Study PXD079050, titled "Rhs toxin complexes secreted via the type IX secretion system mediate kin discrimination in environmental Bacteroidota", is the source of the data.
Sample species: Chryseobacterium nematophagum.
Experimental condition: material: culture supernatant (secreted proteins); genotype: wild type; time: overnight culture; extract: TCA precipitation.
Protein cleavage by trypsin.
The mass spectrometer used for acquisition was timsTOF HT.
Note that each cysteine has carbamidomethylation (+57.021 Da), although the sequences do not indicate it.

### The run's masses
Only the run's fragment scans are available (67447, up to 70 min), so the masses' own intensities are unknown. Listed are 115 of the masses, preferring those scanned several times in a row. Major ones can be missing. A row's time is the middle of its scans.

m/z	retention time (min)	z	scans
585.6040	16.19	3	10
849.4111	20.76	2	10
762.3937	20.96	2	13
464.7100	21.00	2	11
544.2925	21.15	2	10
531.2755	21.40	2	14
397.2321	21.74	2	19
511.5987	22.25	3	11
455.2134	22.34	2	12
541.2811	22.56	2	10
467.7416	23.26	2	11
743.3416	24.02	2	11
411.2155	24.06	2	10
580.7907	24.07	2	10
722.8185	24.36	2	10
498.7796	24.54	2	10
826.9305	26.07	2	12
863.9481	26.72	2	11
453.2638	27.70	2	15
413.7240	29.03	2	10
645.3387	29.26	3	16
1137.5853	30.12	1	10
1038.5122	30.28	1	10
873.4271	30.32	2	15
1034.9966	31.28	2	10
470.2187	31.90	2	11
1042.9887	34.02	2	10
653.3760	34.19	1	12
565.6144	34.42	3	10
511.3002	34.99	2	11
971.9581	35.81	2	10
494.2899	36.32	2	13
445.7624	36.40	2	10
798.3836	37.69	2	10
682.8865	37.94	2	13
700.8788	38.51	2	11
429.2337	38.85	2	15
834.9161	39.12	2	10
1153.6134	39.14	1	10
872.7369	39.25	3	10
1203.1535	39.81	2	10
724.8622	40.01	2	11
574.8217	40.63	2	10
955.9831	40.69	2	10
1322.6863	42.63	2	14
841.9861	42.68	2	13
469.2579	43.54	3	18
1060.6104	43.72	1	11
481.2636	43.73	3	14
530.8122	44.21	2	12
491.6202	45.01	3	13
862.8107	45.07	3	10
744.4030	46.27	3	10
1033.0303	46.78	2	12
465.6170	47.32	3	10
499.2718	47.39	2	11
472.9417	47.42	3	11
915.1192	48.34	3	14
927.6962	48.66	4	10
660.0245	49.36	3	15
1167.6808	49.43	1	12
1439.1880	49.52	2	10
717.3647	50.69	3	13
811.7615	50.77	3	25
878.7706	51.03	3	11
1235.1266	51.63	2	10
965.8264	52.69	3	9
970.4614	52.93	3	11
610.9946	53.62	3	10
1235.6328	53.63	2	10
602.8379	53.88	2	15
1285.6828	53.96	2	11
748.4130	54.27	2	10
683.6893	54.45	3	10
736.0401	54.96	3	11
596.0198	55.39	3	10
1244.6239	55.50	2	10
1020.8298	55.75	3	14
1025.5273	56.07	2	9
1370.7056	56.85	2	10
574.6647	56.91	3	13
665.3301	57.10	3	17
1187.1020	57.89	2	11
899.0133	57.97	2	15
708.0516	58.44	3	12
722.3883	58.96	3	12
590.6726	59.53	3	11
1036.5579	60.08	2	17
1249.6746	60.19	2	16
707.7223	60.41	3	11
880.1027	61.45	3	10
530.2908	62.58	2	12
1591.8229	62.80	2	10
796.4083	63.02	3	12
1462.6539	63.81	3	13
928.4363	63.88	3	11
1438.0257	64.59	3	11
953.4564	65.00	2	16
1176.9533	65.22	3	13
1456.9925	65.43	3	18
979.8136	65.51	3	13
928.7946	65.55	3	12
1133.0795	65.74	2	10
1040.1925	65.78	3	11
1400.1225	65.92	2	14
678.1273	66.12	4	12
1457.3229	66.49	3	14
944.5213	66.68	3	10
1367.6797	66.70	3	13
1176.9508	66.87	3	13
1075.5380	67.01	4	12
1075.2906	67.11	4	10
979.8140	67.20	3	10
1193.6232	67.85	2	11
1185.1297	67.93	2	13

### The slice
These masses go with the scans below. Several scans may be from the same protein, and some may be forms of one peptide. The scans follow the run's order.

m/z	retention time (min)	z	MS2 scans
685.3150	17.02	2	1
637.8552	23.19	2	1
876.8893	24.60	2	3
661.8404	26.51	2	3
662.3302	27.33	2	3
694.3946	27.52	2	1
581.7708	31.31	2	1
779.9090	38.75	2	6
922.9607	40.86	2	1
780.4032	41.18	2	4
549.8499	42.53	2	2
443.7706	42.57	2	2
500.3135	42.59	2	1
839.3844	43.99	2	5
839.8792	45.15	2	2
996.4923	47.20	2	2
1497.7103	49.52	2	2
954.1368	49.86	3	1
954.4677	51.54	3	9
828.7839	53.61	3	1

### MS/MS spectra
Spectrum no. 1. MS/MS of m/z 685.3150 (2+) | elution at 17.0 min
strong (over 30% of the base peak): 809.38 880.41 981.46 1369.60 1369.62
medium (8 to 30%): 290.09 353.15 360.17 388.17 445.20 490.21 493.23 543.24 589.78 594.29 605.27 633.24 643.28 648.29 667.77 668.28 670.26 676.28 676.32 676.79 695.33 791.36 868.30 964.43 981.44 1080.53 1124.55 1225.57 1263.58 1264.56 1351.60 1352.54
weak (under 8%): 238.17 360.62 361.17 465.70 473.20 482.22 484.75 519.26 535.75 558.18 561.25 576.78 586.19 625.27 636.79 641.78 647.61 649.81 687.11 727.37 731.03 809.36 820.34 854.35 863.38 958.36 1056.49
Peptide call: SSDVTANTTSGSSR [0.99]
From: T9SS C-terminal target domain-containing protein (D1632_13320, A0A3M7L755)
Ion assignments: [(493.23, "y5"), (594.29, "y6 +T"), (695.33, "y7 +T"), (809.38, "y8 +N"), (880.41, "y9 +A"), (981.46, "y10 +T"), (1080.53, "y11 +V"), (290.09, "b3 +SSD"), (490.21, "b5 +VT"), (561.25, "b6 +A"), (964.43, "b10"), (791.36, "y8-H2O"), (863.38, "y9-NH3"), (482.22, "y10-H2O(2+)"), (589.78, "y12-NH3(2+)"), (1264.56, "y13-H2O"), (543.24, "b6-H2O"), (676.32, "p-H2O(2+)"), (676.79, "p-NH3(2+)"), (1369.62, "p")]

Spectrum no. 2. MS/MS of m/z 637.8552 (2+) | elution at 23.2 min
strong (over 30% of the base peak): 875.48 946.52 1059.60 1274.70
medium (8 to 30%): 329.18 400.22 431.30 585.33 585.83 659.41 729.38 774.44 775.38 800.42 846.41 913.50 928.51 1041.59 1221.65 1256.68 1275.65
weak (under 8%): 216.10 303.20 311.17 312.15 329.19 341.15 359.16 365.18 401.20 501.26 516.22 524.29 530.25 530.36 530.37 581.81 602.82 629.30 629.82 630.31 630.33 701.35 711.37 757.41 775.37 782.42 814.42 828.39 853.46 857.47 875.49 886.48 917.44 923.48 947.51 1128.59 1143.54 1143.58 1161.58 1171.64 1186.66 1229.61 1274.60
Peptide call: SQLATDEVKGVK [0.99]
From: T9SS C-terminal target domain-containing protein (D1632_13320, A0A3M7L755)
Ion assignments: [(303.20, "y3 +GVK"), (431.30, "y4 +K"), (530.37, "y5 +V"), (659.41, "y6 +E"), (774.44, "y7 +D"), (875.48, "y8 +T"), (946.52, "y9 +A"), (1059.60, "y10 +L"), (216.10, "b2 +SQ"), (329.18, "b3 +L"), (400.22, "b4 +A"), (501.26, "b5 +T"), (1128.59, "b11"), (757.41, "y7-NH3"), (857.47, "y8-H2O"), (928.51, "y9-H2O"), (1041.59, "y10-H2O"), (585.33, "y11-H2O(2+)"), (585.83, "y11-NH3(2+)"), (311.17, "b3-H2O"), (312.15, "b3-NH3"), (1274.70, "p"), (401.20, "internal-LATD")]

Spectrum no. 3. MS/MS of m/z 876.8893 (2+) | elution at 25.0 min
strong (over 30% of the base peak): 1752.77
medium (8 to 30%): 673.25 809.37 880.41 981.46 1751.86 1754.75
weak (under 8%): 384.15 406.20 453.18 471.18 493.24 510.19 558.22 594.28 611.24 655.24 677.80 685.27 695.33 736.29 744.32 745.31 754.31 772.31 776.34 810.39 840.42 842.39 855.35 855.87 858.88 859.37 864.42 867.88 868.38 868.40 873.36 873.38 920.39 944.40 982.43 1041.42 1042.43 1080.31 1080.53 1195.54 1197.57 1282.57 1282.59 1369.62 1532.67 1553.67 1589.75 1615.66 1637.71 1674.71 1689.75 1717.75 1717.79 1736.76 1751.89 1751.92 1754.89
Against scan 1, the neutral mass is about 383.15 Da heavier. Recurring here: that scan's y5, y6, y7, y8, y9, y10 and y11. Shifted by that mass: scan 1's b3 to 673.25 (b6 here), b5 to 873.36 (b8 here), b6 to 944.40 (b9 here).
Peptide call: YGYSSDVTANTTSGSSR [0.99]
From: T9SS C-terminal target domain-containing protein (D1632_13320, A0A3M7L755)
Ion assignments: [(406.20, "y4"), (493.24, "y5 +S"), (594.28, "y6 +T"), (695.33, "y7 +T"), (809.37, "y8 +N"), (880.41, "y9 +A"), (981.46, "y10 +T"), (1080.53, "y11 +V"), (1195.54, "y12 +D"), (1282.59, "y13 +S"), (1369.62, "y14 +S"), (1532.67, "y15 +Y"), (384.15, "b3 +YGY"), (471.18, "b4 +S"), (558.22, "b5 +S"), (673.25, "b6 +D"), (772.31, "b7 +V"), (873.36, "b8 +T"), (944.40, "b9 +A"), (453.18, "b4-H2O"), (655.24, "b6-H2O"), (754.31, "b7-H2O"), (855.35, "b8-H2O"), (1041.42, "b10-NH3"), (744.32, "a7"), (867.88, "p-H2O(2+)"), (868.38, "p-NH3(2+)"), (1752.77, "p"), (1042.43, "b10-NH3 isotope")]

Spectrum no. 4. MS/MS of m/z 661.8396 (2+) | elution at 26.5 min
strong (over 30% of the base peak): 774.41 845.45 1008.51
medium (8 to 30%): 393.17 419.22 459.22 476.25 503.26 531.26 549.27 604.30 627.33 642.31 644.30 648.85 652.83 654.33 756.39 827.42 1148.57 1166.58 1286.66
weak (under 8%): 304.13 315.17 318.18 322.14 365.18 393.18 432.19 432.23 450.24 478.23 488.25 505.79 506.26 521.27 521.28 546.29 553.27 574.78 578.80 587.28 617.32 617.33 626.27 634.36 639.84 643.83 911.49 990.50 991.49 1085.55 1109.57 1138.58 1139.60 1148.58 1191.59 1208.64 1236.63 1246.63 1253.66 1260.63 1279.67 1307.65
Peptide call: GVGTYAIGQGTNGK [0.99]
From: T9SS C-terminal target domain-containing protein (D1632_13320, A0A3M7L755)
Ion assignments: [(318.18, "y3 +NGK"), (419.22, "y4 +T"), (476.25, "y5 +G"), (604.30, "y6 +Q"), (774.41, "y8 +IG"), (845.45, "y9 +A"), (1008.51, "y10 +Y"), (1109.57, "y11 +T"), (1166.58, "y12 +G"), (315.17, "b4"), (478.23, "b5 +Y"), (549.27, "b6 +A"), (459.22, "y5-NH3"), (587.28, "y6-NH3"), (644.30, "y7-NH3"), (756.39, "y8-H2O"), (827.42, "y9-H2O"), (990.50, "y10-H2O"), (991.49, "y10-NH3"), (1148.57, "y12-H2O"), (531.26, "b6-H2O"), (450.24, "a5"), (521.27, "a6"), (652.83, "p-H2O(2+)"), (304.13, "internal-GTY-H2O"), (322.14, "internal-GTY")]

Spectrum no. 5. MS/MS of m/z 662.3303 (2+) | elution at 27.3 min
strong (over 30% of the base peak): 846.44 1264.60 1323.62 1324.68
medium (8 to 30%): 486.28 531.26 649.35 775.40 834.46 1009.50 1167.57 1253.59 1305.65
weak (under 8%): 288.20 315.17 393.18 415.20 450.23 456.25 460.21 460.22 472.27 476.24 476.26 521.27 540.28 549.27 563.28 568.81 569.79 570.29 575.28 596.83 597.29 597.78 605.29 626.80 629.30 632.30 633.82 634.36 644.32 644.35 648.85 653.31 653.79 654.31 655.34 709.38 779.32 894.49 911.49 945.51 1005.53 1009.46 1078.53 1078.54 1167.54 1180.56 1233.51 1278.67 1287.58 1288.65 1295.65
Compared with scan 4, the neutral mass is about 0.98 Da heavier. The peaks in common include scan 4's b4, b6 and y5. Shifted by that mass: scan 4's y6 to 605.29, y8 to 775.40, y9 to 846.44, y10 to 1009.50, y12 to 1167.57.
Peptide call: GVGTYAIGQ[+0.9840]GTNGK [0.75]; or GVGTYAIGQGTN[+0.9840]GK [0.20]
From: T9SS C-terminal target domain-containing protein (D1632_13320, A0A3M7L755)
Ion assignments under the best match: [(476.24, "y5"), (605.29, "y6 +Q[+0.9840]"), (775.40, "y8 +IG"), (846.44, "y9 +A"), (1009.50, "y10 +Y"), (1167.57, "y12 +GT"), (633.82, "y13(2+) +V"), (315.17, "b4"), (549.27, "b6 +YA"), (415.20, "y9-NH3(2+)"), (575.28, "y12-H2O(2+)"), (460.22, "b5-H2O"), (531.26, "b6-H2O"), (644.35, "b7-H2O"), (521.27, "a6"), (393.18, "internal-GTYA")]

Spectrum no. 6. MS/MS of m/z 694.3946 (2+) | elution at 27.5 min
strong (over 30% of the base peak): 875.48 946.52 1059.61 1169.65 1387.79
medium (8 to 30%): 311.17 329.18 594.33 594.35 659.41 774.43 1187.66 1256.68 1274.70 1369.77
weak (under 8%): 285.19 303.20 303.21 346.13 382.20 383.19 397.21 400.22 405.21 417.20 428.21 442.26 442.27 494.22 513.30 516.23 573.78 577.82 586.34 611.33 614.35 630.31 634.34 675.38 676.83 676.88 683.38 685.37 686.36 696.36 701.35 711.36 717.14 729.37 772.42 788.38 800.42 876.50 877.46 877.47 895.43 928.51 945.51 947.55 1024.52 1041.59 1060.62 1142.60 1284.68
Relative to scan 2, this peptide measures about 113.08 Da heavier. Recurring here: scan 2's y3, y6, y7, y8, y9 and y10. Moved by the same mass: that scan's b2 to 329.18 (b3 here), b3 to 442.26 (b4 here), b4 to 513.30 (b5 here), b5 to 614.35 (b6 here).
Peptide call: LSQLATDEVKGVK [0.99]
From: T9SS C-terminal target domain-containing protein (D1632_13320, A0A3M7L755)
Ion assignments: [(303.20, "y3 +GVK"), (659.41, "y6 +EVK"), (774.43, "y7 +D"), (875.48, "y8 +T"), (946.52, "y9 +A"), (1059.61, "y10 +L"), (1187.66, "y11 +Q"), (594.33, "y11(2+)"), (1274.70, "y12 +S"), (329.18, "b3 +LSQ"), (442.26, "b4 +L"), (513.30, "b5 +A"), (614.35, "b6 +T"), (729.37, "b7 +D"), (1142.60, "b11"), (928.51, "y9-H2O"), (1041.59, "y10-H2O"), (1169.65, "y11-H2O"), (1256.68, "y12-H2O"), (311.17, "b3-H2O"), (711.36, "b7-H2O"), (1387.79, "p"), (400.22, "internal-SQLA")]

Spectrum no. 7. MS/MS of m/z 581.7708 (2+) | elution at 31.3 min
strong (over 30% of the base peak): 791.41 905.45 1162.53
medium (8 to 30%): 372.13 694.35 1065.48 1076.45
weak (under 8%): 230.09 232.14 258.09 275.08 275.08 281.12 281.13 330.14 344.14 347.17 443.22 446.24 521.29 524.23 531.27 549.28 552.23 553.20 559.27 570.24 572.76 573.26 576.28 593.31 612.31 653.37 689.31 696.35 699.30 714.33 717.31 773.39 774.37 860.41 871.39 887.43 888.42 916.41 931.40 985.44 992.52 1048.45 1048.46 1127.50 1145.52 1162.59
Peptide call: PCNPTFVDGR [0.99]
From: T9SS C-terminal target domain-containing protein (D1632_13320, A0A3M7L755)
Ion assignments: [(232.14, "y2 +GR"), (347.17, "y3 +D"), (446.24, "y4 +V"), (593.31, "y5 +F"), (694.35, "y6 +T"), (791.41, "y7 +P"), (905.45, "y8 +N"), (1065.48, "y9 +C"), (258.09, "b2 +PC"), (372.13, "b3 +N"), (570.24, "b5 +PT"), (717.31, "b6 +F"), (931.40, "b8 +VD"), (330.14, "y3-NH3"), (576.28, "y5-NH3"), (773.39, "y7-H2O"), (887.43, "y8-H2O"), (888.42, "y8-NH3"), (1048.45, "y9-NH3"), (552.23, "b5-H2O"), (553.20, "b5-NH3"), (699.30, "b6-H2O"), (230.09, "a2"), (344.14, "a3"), (689.31, "a6"), (572.76, "p-H2O(2+)"), (573.26, "p-NH3(2+)"), (1162.53, "p"), (275.08, "internal-CN")]

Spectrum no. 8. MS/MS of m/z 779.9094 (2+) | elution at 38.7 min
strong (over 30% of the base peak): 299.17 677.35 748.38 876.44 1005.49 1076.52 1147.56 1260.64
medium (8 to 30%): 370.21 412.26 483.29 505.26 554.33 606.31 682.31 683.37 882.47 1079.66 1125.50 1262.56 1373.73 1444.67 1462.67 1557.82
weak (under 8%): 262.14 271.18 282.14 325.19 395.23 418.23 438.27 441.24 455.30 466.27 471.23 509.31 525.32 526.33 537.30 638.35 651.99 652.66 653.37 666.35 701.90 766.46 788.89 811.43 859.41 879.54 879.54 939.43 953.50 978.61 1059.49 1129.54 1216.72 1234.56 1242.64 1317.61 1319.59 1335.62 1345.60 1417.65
Peptide call: NAILAAEQAATSGVDK [0.99]
From: T9SS C-terminal target domain-containing protein (D1632_13320, A0A3M7L755)
Ion assignments: [(262.14, "y2 +DK"), (418.23, "y4 +GV"), (505.26, "y5 +S"), (606.31, "y6 +T"), (677.35, "y7 +A"), (748.38, "y8 +A"), (876.44, "y9 +Q"), (1005.49, "y10 +E"), (1076.52, "y11 +A"), (1147.56, "y12 +A"), (1260.64, "y13 +L"), (1373.73, "y14 +I"), (299.17, "b3 +NAI"), (412.26, "b4 +L"), (483.29, "b5 +A"), (554.33, "b6 +A"), (683.37, "b7 +E"), (811.43, "b8 +Q"), (882.47, "b9 +A"), (953.50, "b10 +A"), (859.41, "y9-NH3"), (1059.49, "y11-NH3"), (1129.54, "y12-H2O"), (1242.64, "y13-H2O"), (282.14, "b3-NH3"), (395.23, "b4-NH3"), (466.27, "b5-NH3"), (537.30, "b6-NH3"), (666.35, "b7-NH3"), (271.18, "a3"), (455.30, "a5"), (526.33, "a6")]

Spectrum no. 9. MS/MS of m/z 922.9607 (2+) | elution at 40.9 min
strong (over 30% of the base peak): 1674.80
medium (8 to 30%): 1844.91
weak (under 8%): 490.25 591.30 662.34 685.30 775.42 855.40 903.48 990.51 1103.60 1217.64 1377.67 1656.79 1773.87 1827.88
Peptide call: AVPAECNLSQLATDEVK [0.99]
From: T9SS C-terminal target domain-containing protein (D1632_13320, A0A3M7L755)
Ion assignments: [(490.25, "y4"), (591.30, "y5 +T"), (662.34, "y6 +A"), (775.42, "y7 +L"), (903.48, "y8 +Q"), (990.51, "y9 +S"), (1103.60, "y10 +L"), (1217.64, "y11 +N"), (1377.67, "y12 +C"), (1674.80, "y15 +PAE"), (1773.87, "y16 +V"), (855.40, "b8"), (1656.79, "y15-H2O"), (1844.91, "p"), (685.30, "internal-PAECNL")]

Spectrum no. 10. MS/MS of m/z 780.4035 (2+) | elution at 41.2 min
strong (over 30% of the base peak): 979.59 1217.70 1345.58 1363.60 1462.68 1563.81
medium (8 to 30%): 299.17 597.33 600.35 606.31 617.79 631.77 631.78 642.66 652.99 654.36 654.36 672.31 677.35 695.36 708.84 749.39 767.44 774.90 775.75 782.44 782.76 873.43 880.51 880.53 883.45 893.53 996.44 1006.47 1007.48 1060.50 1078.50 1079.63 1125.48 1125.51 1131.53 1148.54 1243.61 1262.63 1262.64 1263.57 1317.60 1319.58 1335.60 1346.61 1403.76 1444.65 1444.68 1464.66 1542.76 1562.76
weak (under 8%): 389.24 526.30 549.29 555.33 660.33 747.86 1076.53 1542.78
Relative to scan 8, the neutral mass is about 0.99 Da heavier. Shared peaks include that scan's b3, y6 and y7. Moved by the same mass: that scan's b9 to 883.45, y10 to 1006.47, y12 to 1148.54.
Peptide call: NAILAAEQ[+0.9840]AATSGVDK [0.75]; or anything else [0.25]
From: T9SS C-terminal target domain-containing protein (D1632_13320, A0A3M7L755), if the peptide is right
Ion assignments: [(606.31, "y6"), (677.35, "y7 +A"), (1006.47, "y10 +EQ[+0.9840]A"), (1148.54, "y12 +AA"), (299.17, "b3 +NAI"), (883.45, "b9"), (1243.61, "y13-H2O"), (1007.48, "y10 isotope")]

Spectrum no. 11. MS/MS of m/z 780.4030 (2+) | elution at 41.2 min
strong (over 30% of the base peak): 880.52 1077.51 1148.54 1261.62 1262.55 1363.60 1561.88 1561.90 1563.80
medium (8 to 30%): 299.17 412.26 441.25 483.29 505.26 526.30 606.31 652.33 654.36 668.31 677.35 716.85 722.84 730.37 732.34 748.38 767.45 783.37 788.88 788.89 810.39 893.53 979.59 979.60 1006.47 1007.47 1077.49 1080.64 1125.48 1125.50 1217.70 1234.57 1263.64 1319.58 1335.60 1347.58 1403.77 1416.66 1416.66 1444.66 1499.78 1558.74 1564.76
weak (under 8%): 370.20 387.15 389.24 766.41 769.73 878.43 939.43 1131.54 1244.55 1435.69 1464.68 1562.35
Against scan 8, the neutral mass is about 0.99 Da heavier. Recurring here: that scan's b3, b4, b5, y5, y6, y7 and y8. Moved by the same mass: scan 8's y10 to 1006.47, y11 to 1077.51, y12 to 1148.54, y13 to 1261.62.
Peptide call: NAILAAEQ[+0.9840]AATSGVDK [0.98]
From: T9SS C-terminal target domain-containing protein (D1632_13320, A0A3M7L755)
Ion assignments: [(505.26, "y5"), (606.31, "y6 +T"), (677.35, "y7 +A"), (748.38, "y8 +A"), (1006.47, "y10 +EQ[+0.9840]"), (1077.51, "y11 +A"), (1148.54, "y12 +A"), (1261.62, "y13 +L"), (299.17, "b3 +NAI"), (412.26, "b4 +L"), (483.29, "b5 +A"), (730.37, "y8-H2O"), (1131.54, "y12-NH3"), (1007.47, "y10 isotope")]

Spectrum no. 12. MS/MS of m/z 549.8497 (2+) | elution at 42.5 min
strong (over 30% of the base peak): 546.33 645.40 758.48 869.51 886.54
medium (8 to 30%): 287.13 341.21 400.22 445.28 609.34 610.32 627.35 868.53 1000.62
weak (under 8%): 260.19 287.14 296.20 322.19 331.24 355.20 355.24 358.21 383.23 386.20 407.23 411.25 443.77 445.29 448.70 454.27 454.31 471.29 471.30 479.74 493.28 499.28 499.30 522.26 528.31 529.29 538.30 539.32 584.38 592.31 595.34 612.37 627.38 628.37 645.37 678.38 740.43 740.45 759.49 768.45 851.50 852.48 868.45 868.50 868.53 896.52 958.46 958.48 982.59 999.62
Peptide call: VLQLVTNALK [0.99]
From: T9SS C-terminal target domain-containing protein (D1632_13320, A0A3M7L755)
Ion assignments: [(331.24, "y3 +ALK"), (445.28, "y4 +N"), (546.33, "y5 +T"), (645.40, "y6 +V"), (758.48, "y7 +L"), (886.54, "y8 +Q"), (443.77, "y8(2+)"), (999.62, "y9 +L"), (341.21, "b3 +VLQ"), (454.31, "b4 +L"), (768.45, "b7 +VTN"), (528.31, "y5-H2O"), (529.29, "y5-NH3"), (627.38, "y6-H2O"), (628.37, "y6-NH3"), (868.53, "y8-H2O"), (869.51, "y8-NH3"), (982.59, "y9-NH3"), (287.13, "internal-TNA"), (355.24, "internal-LQL"), (386.20, "internal-VTNA"), (400.22, "internal-TNAL")]

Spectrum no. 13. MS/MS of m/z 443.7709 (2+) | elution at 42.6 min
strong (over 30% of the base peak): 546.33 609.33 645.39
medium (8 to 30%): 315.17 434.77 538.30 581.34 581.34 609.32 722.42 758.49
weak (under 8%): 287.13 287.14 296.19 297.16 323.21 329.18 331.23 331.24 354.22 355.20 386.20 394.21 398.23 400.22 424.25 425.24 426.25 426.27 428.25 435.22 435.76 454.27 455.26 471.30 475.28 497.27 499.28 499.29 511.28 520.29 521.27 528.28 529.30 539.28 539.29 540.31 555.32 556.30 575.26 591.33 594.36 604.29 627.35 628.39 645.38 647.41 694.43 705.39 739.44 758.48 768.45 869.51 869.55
Relative to scan 12, this peptide measures about 212.16 Da lighter. Recurring here: scan 12's y3, y5, y6 and y7.
Peptide call: QLVTNALK [0.99]
From: T9SS C-terminal target domain-containing protein (D1632_13320, A0A3M7L755)
Ion assignments: [(331.24, "y3 +ALK"), (546.33, "y5 +TN"), (645.39, "y6 +V"), (758.48, "y7 +L"), (627.35, "b6"), (428.25, "y4-NH3"), (529.30, "y5-NH3"), (323.21, "b3-H2O"), (424.25, "b4-H2O"), (425.24, "b4-NH3"), (538.30, "b5-H2O"), (539.28, "b5-NH3"), (609.33, "b6-H2O"), (722.42, "b7-H2O"), (434.77, "p-H2O(2+)"), (287.13, "internal-TNA"), (297.16, "internal-VTN-H2O"), (315.17, "internal-VTN"), (386.20, "internal-VTNA"), (400.22, "internal-TNAL")]

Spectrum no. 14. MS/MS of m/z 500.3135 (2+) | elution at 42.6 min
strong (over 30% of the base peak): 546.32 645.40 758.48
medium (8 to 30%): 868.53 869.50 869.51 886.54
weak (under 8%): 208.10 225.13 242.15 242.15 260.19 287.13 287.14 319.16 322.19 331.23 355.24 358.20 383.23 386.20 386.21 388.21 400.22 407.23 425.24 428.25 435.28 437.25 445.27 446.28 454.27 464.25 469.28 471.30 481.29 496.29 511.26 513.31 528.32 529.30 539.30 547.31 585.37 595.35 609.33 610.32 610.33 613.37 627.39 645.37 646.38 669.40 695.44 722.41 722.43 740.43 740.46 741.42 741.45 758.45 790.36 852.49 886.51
Relative to scan 12, this peptide measures about 99.07 Da lighter. Shared peaks include scan 12's y3, y4, y5, y6, y7 and y8. Moved by the same mass: scan 12's b3 to 242.15 (b2 here), b4 to 355.24 (b3 here).
Peptide call: LQLVTNALK [0.99]
From: T9SS C-terminal target domain-containing protein (D1632_13320, A0A3M7L755)
Ion assignments: [(260.19, "y2 +LK"), (331.23, "y3 +A"), (445.27, "y4 +N"), (546.32, "y5 +T"), (645.40, "y6 +V"), (758.48, "y7 +L"), (886.54, "y8 +Q"), (242.15, "b2 +LQ"), (355.24, "b3 +L"), (669.40, "b6 +VTN"), (740.43, "b7 +A"), (428.25, "y4-NH3"), (528.32, "y5-H2O"), (529.30, "y5-NH3"), (627.39, "y6-H2O"), (740.46, "y7-H2O"), (741.45, "y7-NH3"), (868.53, "y8-H2O"), (869.51, "y8-NH3"), (722.41, "b7-H2O"), (287.13, "internal-TNA"), (386.20, "internal-VTNA"), (400.22, "internal-TNAL")]

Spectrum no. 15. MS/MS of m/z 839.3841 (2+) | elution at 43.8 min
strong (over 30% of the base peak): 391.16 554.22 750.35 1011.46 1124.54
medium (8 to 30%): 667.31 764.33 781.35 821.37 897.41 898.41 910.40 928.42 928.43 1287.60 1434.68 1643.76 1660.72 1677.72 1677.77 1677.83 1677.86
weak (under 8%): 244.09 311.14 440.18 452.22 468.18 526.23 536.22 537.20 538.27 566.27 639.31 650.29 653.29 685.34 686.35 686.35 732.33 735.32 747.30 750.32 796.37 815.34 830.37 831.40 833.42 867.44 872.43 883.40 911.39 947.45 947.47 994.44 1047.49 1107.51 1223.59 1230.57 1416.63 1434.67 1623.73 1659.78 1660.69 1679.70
Peptide call: NEFYINFPSNTM[+15.9949]GK [0.99]
From: T9SS C-terminal target domain-containing protein (D1632_13320, A0A3M7L755)
Ion assignments: [(452.22, "y4"), (566.27, "y5 +N"), (653.29, "y6 +S"), (750.35, "y7 +P"), (897.41, "y8 +F"), (1011.46, "y9 +N"), (1124.54, "y10 +I"), (1287.60, "y11 +Y"), (1434.67, "y12 +F"), (244.09, "b2 +NE"), (391.16, "b3 +F"), (554.22, "b4 +Y"), (667.31, "b5 +I"), (781.35, "b6 +N"), (928.42, "b7 +F"), (686.35, "y7-CH4SO"), (732.33, "y7-H2O"), (947.45, "y9-CH4SO"), (1107.51, "y10-NH3"), (536.22, "b4-H2O"), (537.20, "b4-NH3"), (650.29, "b5-NH3"), (764.33, "b6-NH3"), (910.40, "b7-H2O"), (911.39, "b7-NH3"), (526.23, "a4"), (639.31, "a5"), (830.37, "p-H2O(2+)"), (1677.77, "p"), (311.14, "internal-FY"), (440.18, "internal-EFY"), (538.27, "internal-FYIN")]

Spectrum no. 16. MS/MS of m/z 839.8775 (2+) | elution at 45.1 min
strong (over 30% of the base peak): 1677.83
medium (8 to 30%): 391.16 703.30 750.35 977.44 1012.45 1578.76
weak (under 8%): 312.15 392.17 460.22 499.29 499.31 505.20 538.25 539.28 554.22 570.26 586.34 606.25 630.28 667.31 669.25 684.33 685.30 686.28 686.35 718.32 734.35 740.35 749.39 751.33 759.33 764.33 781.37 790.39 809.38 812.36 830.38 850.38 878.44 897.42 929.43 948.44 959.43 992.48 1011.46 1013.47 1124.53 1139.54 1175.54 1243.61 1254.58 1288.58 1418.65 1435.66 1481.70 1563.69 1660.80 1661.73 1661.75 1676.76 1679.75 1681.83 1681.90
Against scan 15, this peptide measures about 0.99 Da heavier. The peaks in common include that scan's b3, b4, b5, y7 and y8. Moved by the same mass: scan 15's y9 to 1012.45, y11 to 1288.58, y12 to 1435.66.
Peptide call: NEFYIN[+0.9840]FPSNTM[+15.9949]GK [0.80]; or anything else [0.20]
From: T9SS C-terminal target domain-containing protein (D1632_13320, A0A3M7L755), if the peptide is right
Ion assignments: [(750.35, "y7"), (897.42, "y8 +F"), (1012.45, "y9 +N[+0.9840]"), (1288.58, "y11 +YI"), (1435.66, "y12 +F"), (718.32, "y12(2+)"), (391.16, "b3 +NEF"), (554.22, "b4 +Y"), (667.31, "b5 +I"), (686.35, "y7-CH4SO"), (948.44, "y9-CH4SO"), (1418.65, "y12-NH3"), (764.33, "b6-H2O")]

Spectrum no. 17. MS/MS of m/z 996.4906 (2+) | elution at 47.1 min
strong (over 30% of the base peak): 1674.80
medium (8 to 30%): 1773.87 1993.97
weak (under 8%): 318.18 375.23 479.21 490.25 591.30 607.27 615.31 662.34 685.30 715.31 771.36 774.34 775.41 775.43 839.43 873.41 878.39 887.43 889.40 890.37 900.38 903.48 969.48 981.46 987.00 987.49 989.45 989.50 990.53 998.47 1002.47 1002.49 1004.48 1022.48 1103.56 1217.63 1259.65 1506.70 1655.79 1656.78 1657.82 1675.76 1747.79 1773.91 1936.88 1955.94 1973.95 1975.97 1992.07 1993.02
Relative to scan 9, the neutral mass is about 147.06 Da heavier. Shared peaks include scan 9's y5, y6, y7, y8, y9, y11, y15 and y16. Shifted by that mass: scan 9's b8 to 1002.47 (b9 here).
Peptide call: FAVPAECNLSQLATDEVK [0.99]
From: T9SS C-terminal target domain-containing protein (D1632_13320, A0A3M7L755)
Ion assignments: [(375.23, "y3 +EVK"), (490.25, "y4 +D"), (591.30, "y5 +T"), (662.34, "y6 +A"), (775.43, "y7 +L"), (903.48, "y8 +Q"), (990.53, "y9 +S"), (1217.63, "y11 +NL"), (1506.70, "y13 +EC"), (1674.80, "y15 +PA"), (1773.87, "y16 +V"), (887.43, "y16(2+)"), (318.18, "b3 +FAV"), (615.31, "b6 +PAE"), (889.40, "b8 +CN"), (1002.47, "b9 +L"), (1656.78, "y15-H2O"), (987.49, "p-H2O(2+)"), (685.30, "internal-PAECNL")]

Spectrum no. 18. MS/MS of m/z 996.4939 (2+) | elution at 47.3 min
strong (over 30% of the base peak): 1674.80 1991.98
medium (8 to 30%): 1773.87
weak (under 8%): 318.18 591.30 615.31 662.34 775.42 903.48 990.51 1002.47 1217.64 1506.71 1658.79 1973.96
The same precursor as scan 17 and at about the same time. The peaks in common include scan 17's y6, y7, y8, y9, y11, y13, y15 and y16.
Peptide call: FAVPAECNLSQLATDEVK [0.99]
From: T9SS C-terminal target domain-containing protein (D1632_13320, A0A3M7L755)
Ion assignments: [(591.30, "y5"), (662.34, "y6 +A"), (775.42, "y7 +L"), (903.48, "y8 +Q"), (990.51, "y9 +S"), (1217.64, "y11 +NL"), (1506.71, "y13 +EC"), (1674.80, "y15 +PA"), (1773.87, "y16 +V"), (318.18, "b3 +FAV"), (615.31, "b6 +PAE"), (1002.47, "b9 +CNL"), (1991.98, "p")]

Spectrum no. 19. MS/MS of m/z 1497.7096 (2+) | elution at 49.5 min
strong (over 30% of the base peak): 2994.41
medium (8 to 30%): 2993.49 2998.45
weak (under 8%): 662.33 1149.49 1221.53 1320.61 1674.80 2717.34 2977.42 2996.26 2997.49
Against scan 18, the neutral mass is about 1002.43 Da heavier. Recurring here: scan 18's y6 and y15. Moved by the same mass: that scan's b3 to 1320.61 (b12 here).
Peptide call: TNINDQTESFAVPAECNLSQLATDEVK [0.60]; or anything else [0.40]
From: T9SS C-terminal target domain-containing protein (D1632_13320, A0A3M7L755), if the peptide is right
Ion assignments: [(662.33, "y6"), (1674.80, "y15"), (1221.53, "b11"), (1320.61, "b12 +V"), (2994.41, "p")]

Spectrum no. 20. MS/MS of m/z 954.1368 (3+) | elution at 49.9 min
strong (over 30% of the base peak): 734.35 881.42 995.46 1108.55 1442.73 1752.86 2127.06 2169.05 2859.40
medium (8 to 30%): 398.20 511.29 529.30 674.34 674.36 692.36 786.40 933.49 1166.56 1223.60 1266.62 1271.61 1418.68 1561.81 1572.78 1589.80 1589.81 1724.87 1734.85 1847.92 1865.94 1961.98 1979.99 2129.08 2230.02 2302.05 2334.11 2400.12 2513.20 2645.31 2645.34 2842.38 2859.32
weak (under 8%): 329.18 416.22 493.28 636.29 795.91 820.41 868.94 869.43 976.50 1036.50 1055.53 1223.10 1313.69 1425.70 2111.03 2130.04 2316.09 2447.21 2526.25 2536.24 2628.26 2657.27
Peptide call: NTISIYPNPAKNEFYINFPSNTMGK [0.98]
From: T9SS C-terminal target domain-containing protein (D1632_13320, A0A3M7L755)
Ion assignments: [(734.35, "y7"), (881.42, "y8 +F"), (995.46, "y9 +N"), (1108.55, "y10 +I"), (1271.61, "y11 +Y"), (1418.68, "y12 +F"), (1036.50, "y18(2+)"), (2169.05, "y19 +P"), (1166.56, "y20(2+) +Y"), (1223.10, "y21(2+) +I"), (1266.62, "y22(2+) +S"), (2645.31, "y23 +I"), (329.18, "b3 +NTI"), (416.22, "b4 +S"), (529.30, "b5 +I"), (692.36, "b6 +Y"), (1313.69, "b12"), (1442.73, "b13 +E"), (1589.80, "b14 +F"), (1752.86, "b15 +Y"), (1865.94, "b16 +I"), (1979.99, "b17 +N"), (2127.06, "b18 +F"), (2526.25, "b22"), (2657.27, "b23 +M"), (2628.26, "y23-NH3"), (398.20, "b4-H2O"), (511.29, "b5-H2O"), (674.36, "b6-H2O"), (1425.70, "b13-NH3"), (1572.78, "b14-NH3"), (786.40, "b14-H2O(2+)"), (1734.85, "b15-H2O"), (1847.92, "b16-H2O"), (1961.98, "b17-H2O"), (1055.53, "b18-NH3(2+)"), (1561.81, "a14"), (1724.87, "a15"), (1223.60, "y21(2+) isotope")]

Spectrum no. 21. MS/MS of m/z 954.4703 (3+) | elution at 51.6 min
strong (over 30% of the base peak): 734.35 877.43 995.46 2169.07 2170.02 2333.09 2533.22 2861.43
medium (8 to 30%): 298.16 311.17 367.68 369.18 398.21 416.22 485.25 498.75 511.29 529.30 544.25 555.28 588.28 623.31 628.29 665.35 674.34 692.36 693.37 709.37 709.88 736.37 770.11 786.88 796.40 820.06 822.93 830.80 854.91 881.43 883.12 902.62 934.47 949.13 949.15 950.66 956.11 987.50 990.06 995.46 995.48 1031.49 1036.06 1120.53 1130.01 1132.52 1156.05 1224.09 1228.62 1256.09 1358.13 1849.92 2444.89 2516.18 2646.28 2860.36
Peptide call: NTISIYPNPAKN[+0.9840]EFYINFPSNTMGK [0.50]; or NTISIYPN[+0.9840]PAKNEFYINFPSNTMGK [0.35]; or anything else [0.15]
From: T9SS C-terminal target domain-containing protein (D1632_13320, A0A3M7L755)
Ion assignments under the best match: [(734.35, "y7"), (367.68, "y7(2+)"), (881.43, "y8 +F"), (995.46, "y9 +N"), (2170.02, "y19"), (2333.09, "y20 +Y"), (2533.22, "y22 +SI"), (2646.28, "y23 +I"), (416.22, "b4"), (529.30, "b5 +I"), (692.36, "b6 +Y"), (877.43, "b15(2+)"), (1358.13, "b24(2+)"), (2516.18, "y22-NH3"), (311.17, "b3-H2O"), (398.21, "b4-H2O"), (511.29, "b5-H2O"), (674.34, "b6-H2O"), (786.88, "b14-H2O(2+)"), (1849.92, "b16-NH3")]

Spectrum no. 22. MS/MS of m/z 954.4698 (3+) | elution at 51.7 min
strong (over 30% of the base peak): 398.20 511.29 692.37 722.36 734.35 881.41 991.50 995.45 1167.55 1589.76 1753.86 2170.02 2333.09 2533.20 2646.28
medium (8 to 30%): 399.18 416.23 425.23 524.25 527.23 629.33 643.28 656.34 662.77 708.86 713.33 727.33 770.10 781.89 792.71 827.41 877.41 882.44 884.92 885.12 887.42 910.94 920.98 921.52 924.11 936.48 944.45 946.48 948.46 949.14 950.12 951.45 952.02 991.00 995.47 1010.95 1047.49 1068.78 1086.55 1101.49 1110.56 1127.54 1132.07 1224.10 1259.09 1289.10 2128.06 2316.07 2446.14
Compared with scan 20, this peptide measures about 1.00 Da heavier. Shared peaks include that scan's b6, y7, y8 and y9. Moved by the same mass: that scan's b15 to 1753.86, b18 to 2128.06, y19 to 2170.02, y23 to 2646.28.
Peptide call: NTISIYPN[+0.9840]PAKNEFYINFPSNTMGK [0.55]; or NTISIYPNPAKN[+0.9840]EFYINFPSNTMGK [0.30]; or anything else [0.15]
From: T9SS C-terminal target domain-containing protein (D1632_13320, A0A3M7L755)
Ion assignments under the best match: [(734.35, "y7"), (881.41, "y8 +F"), (995.47, "y9 +N"), (2170.02, "y19"), (2333.09, "y20 +Y"), (2446.14, "y21 +I"), (2533.20, "y22 +S"), (2646.28, "y23 +I"), (692.37, "b6"), (722.36, "b13(2+)"), (1753.86, "b15 +FY"), (877.41, "b15(2+)"), (991.00, "b17(2+) +IN"), (2128.06, "b18 +F"), (2316.07, "y20-NH3"), (398.20, "b4-H2O"), (399.18, "b4-NH3"), (511.29, "b5-H2O"), (887.42, "b8-NH3"), (948.46, "p-H2O(3+)")]

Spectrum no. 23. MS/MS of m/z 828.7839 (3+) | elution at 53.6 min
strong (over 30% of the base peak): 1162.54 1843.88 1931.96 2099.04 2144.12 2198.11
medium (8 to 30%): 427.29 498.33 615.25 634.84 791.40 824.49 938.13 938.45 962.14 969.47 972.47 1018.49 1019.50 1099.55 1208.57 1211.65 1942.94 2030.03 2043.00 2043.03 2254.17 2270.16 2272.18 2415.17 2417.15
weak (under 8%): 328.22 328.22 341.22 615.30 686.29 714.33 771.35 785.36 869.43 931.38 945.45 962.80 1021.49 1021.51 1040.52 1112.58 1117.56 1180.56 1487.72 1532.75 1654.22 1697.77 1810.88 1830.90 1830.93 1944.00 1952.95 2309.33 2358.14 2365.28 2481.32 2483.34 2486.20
Peptide call: VLQLVTNALKLQ[+0.9840]PCNPTFVDGR [0.45]; or anything else [0.55]
From: T9SS C-terminal target domain-containing protein (D1632_13320, A0A3M7L755), if the peptide is right
Ion assignments: [(791.40, "y7"), (1162.54, "y10 +PCN"), (1532.75, "y13 +KLQ[+0.9840]"), (1830.93, "y16 +NAL"), (1931.96, "y17 +T"), (2144.12, "y19 +LV"), (2272.18, "y20 +Q"), (341.22, "b3 +VLQ"), (2254.17, "y20-H2O")]

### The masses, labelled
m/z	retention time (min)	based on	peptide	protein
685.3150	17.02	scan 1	SSDVTANTTSGSSR	T9SS C-terminal target domain-containing protein (A0A3M7L755)
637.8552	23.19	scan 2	SQLATDEVKGVK	T9SS C-terminal target domain-containing protein (A0A3M7L755)
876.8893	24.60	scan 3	YGYSSDVTANTTSGSSR	T9SS C-terminal target domain-containing protein (A0A3M7L755)
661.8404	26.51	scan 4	GVGTYAIGQGTNGK	T9SS C-terminal target domain-containing protein (A0A3M7L755)
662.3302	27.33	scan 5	GVGTYAIGQ[+0.9840]GTNGK (site uncertain)	T9SS C-terminal target domain-containing protein (A0A3M7L755)
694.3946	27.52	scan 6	LSQLATDEVKGVK	T9SS C-terminal target domain-containing protein (A0A3M7L755)
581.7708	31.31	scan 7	PCNPTFVDGR	T9SS C-terminal target domain-containing protein (A0A3M7L755)
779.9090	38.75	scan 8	NAILAAEQAATSGVDK	T9SS C-terminal target domain-containing protein (A0A3M7L755)
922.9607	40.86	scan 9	AVPAECNLSQLATDEVK	T9SS C-terminal target domain-containing protein (A0A3M7L755)
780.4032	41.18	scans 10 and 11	NAILAAEQ[+0.9840]AATSGVDK	T9SS C-terminal target domain-containing protein (A0A3M7L755)
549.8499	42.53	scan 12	VLQLVTNALK	T9SS C-terminal target domain-containing protein (A0A3M7L755)
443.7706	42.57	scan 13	QLVTNALK	T9SS C-terminal target domain-containing protein (A0A3M7L755)
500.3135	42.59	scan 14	LQLVTNALK	T9SS C-terminal target domain-containing protein (A0A3M7L755)
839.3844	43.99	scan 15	NEFYINFPSNTM[+15.9949]GK	T9SS C-terminal target domain-containing protein (A0A3M7L755)
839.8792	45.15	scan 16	NEFYIN[+0.9840]FPSNTM[+15.9949]GK (uncertain)	T9SS C-terminal target domain-containing protein (A0A3M7L755), if the peptide is right
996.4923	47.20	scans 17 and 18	FAVPAECNLSQLATDEVK	T9SS C-terminal target domain-containing protein (A0A3M7L755)
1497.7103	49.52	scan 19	TNINDQTESFAVPAECNLSQLATDEVK (uncertain)	T9SS C-terminal target domain-containing protein (A0A3M7L755), if the peptide is right
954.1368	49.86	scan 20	NTISIYPNPAKNEFYINFPSNTMGK	T9SS C-terminal target domain-containing protein (A0A3M7L755)
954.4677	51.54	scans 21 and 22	NTISIYPN[+0.9840]PAKNEFYINFPSNTMGK (site uncertain)	T9SS C-terminal target domain-containing protein (A0A3M7L755)
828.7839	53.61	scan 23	VLQLVTNALKLQ[+0.9840]PCNPTFVDGR (only a guess)	T9SS C-terminal target domain-containing protein (A0A3M7L755), if the peptide is right

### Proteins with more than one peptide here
- Scans 1, 2, 3, 4, 5, 6, 7, 8, 9, 11, 12, 13, 14, 15, 17, 18, 20, 21 and 22: 14 peptides of T9SS C-terminal target domain-containing protein (D1632_13320, A0A3M7L755). These scans cover residues 609-622, 680-706, 709-734 and 765-810 of its 866 residues. Scans 10, 16, 19 and 23 may belong here too.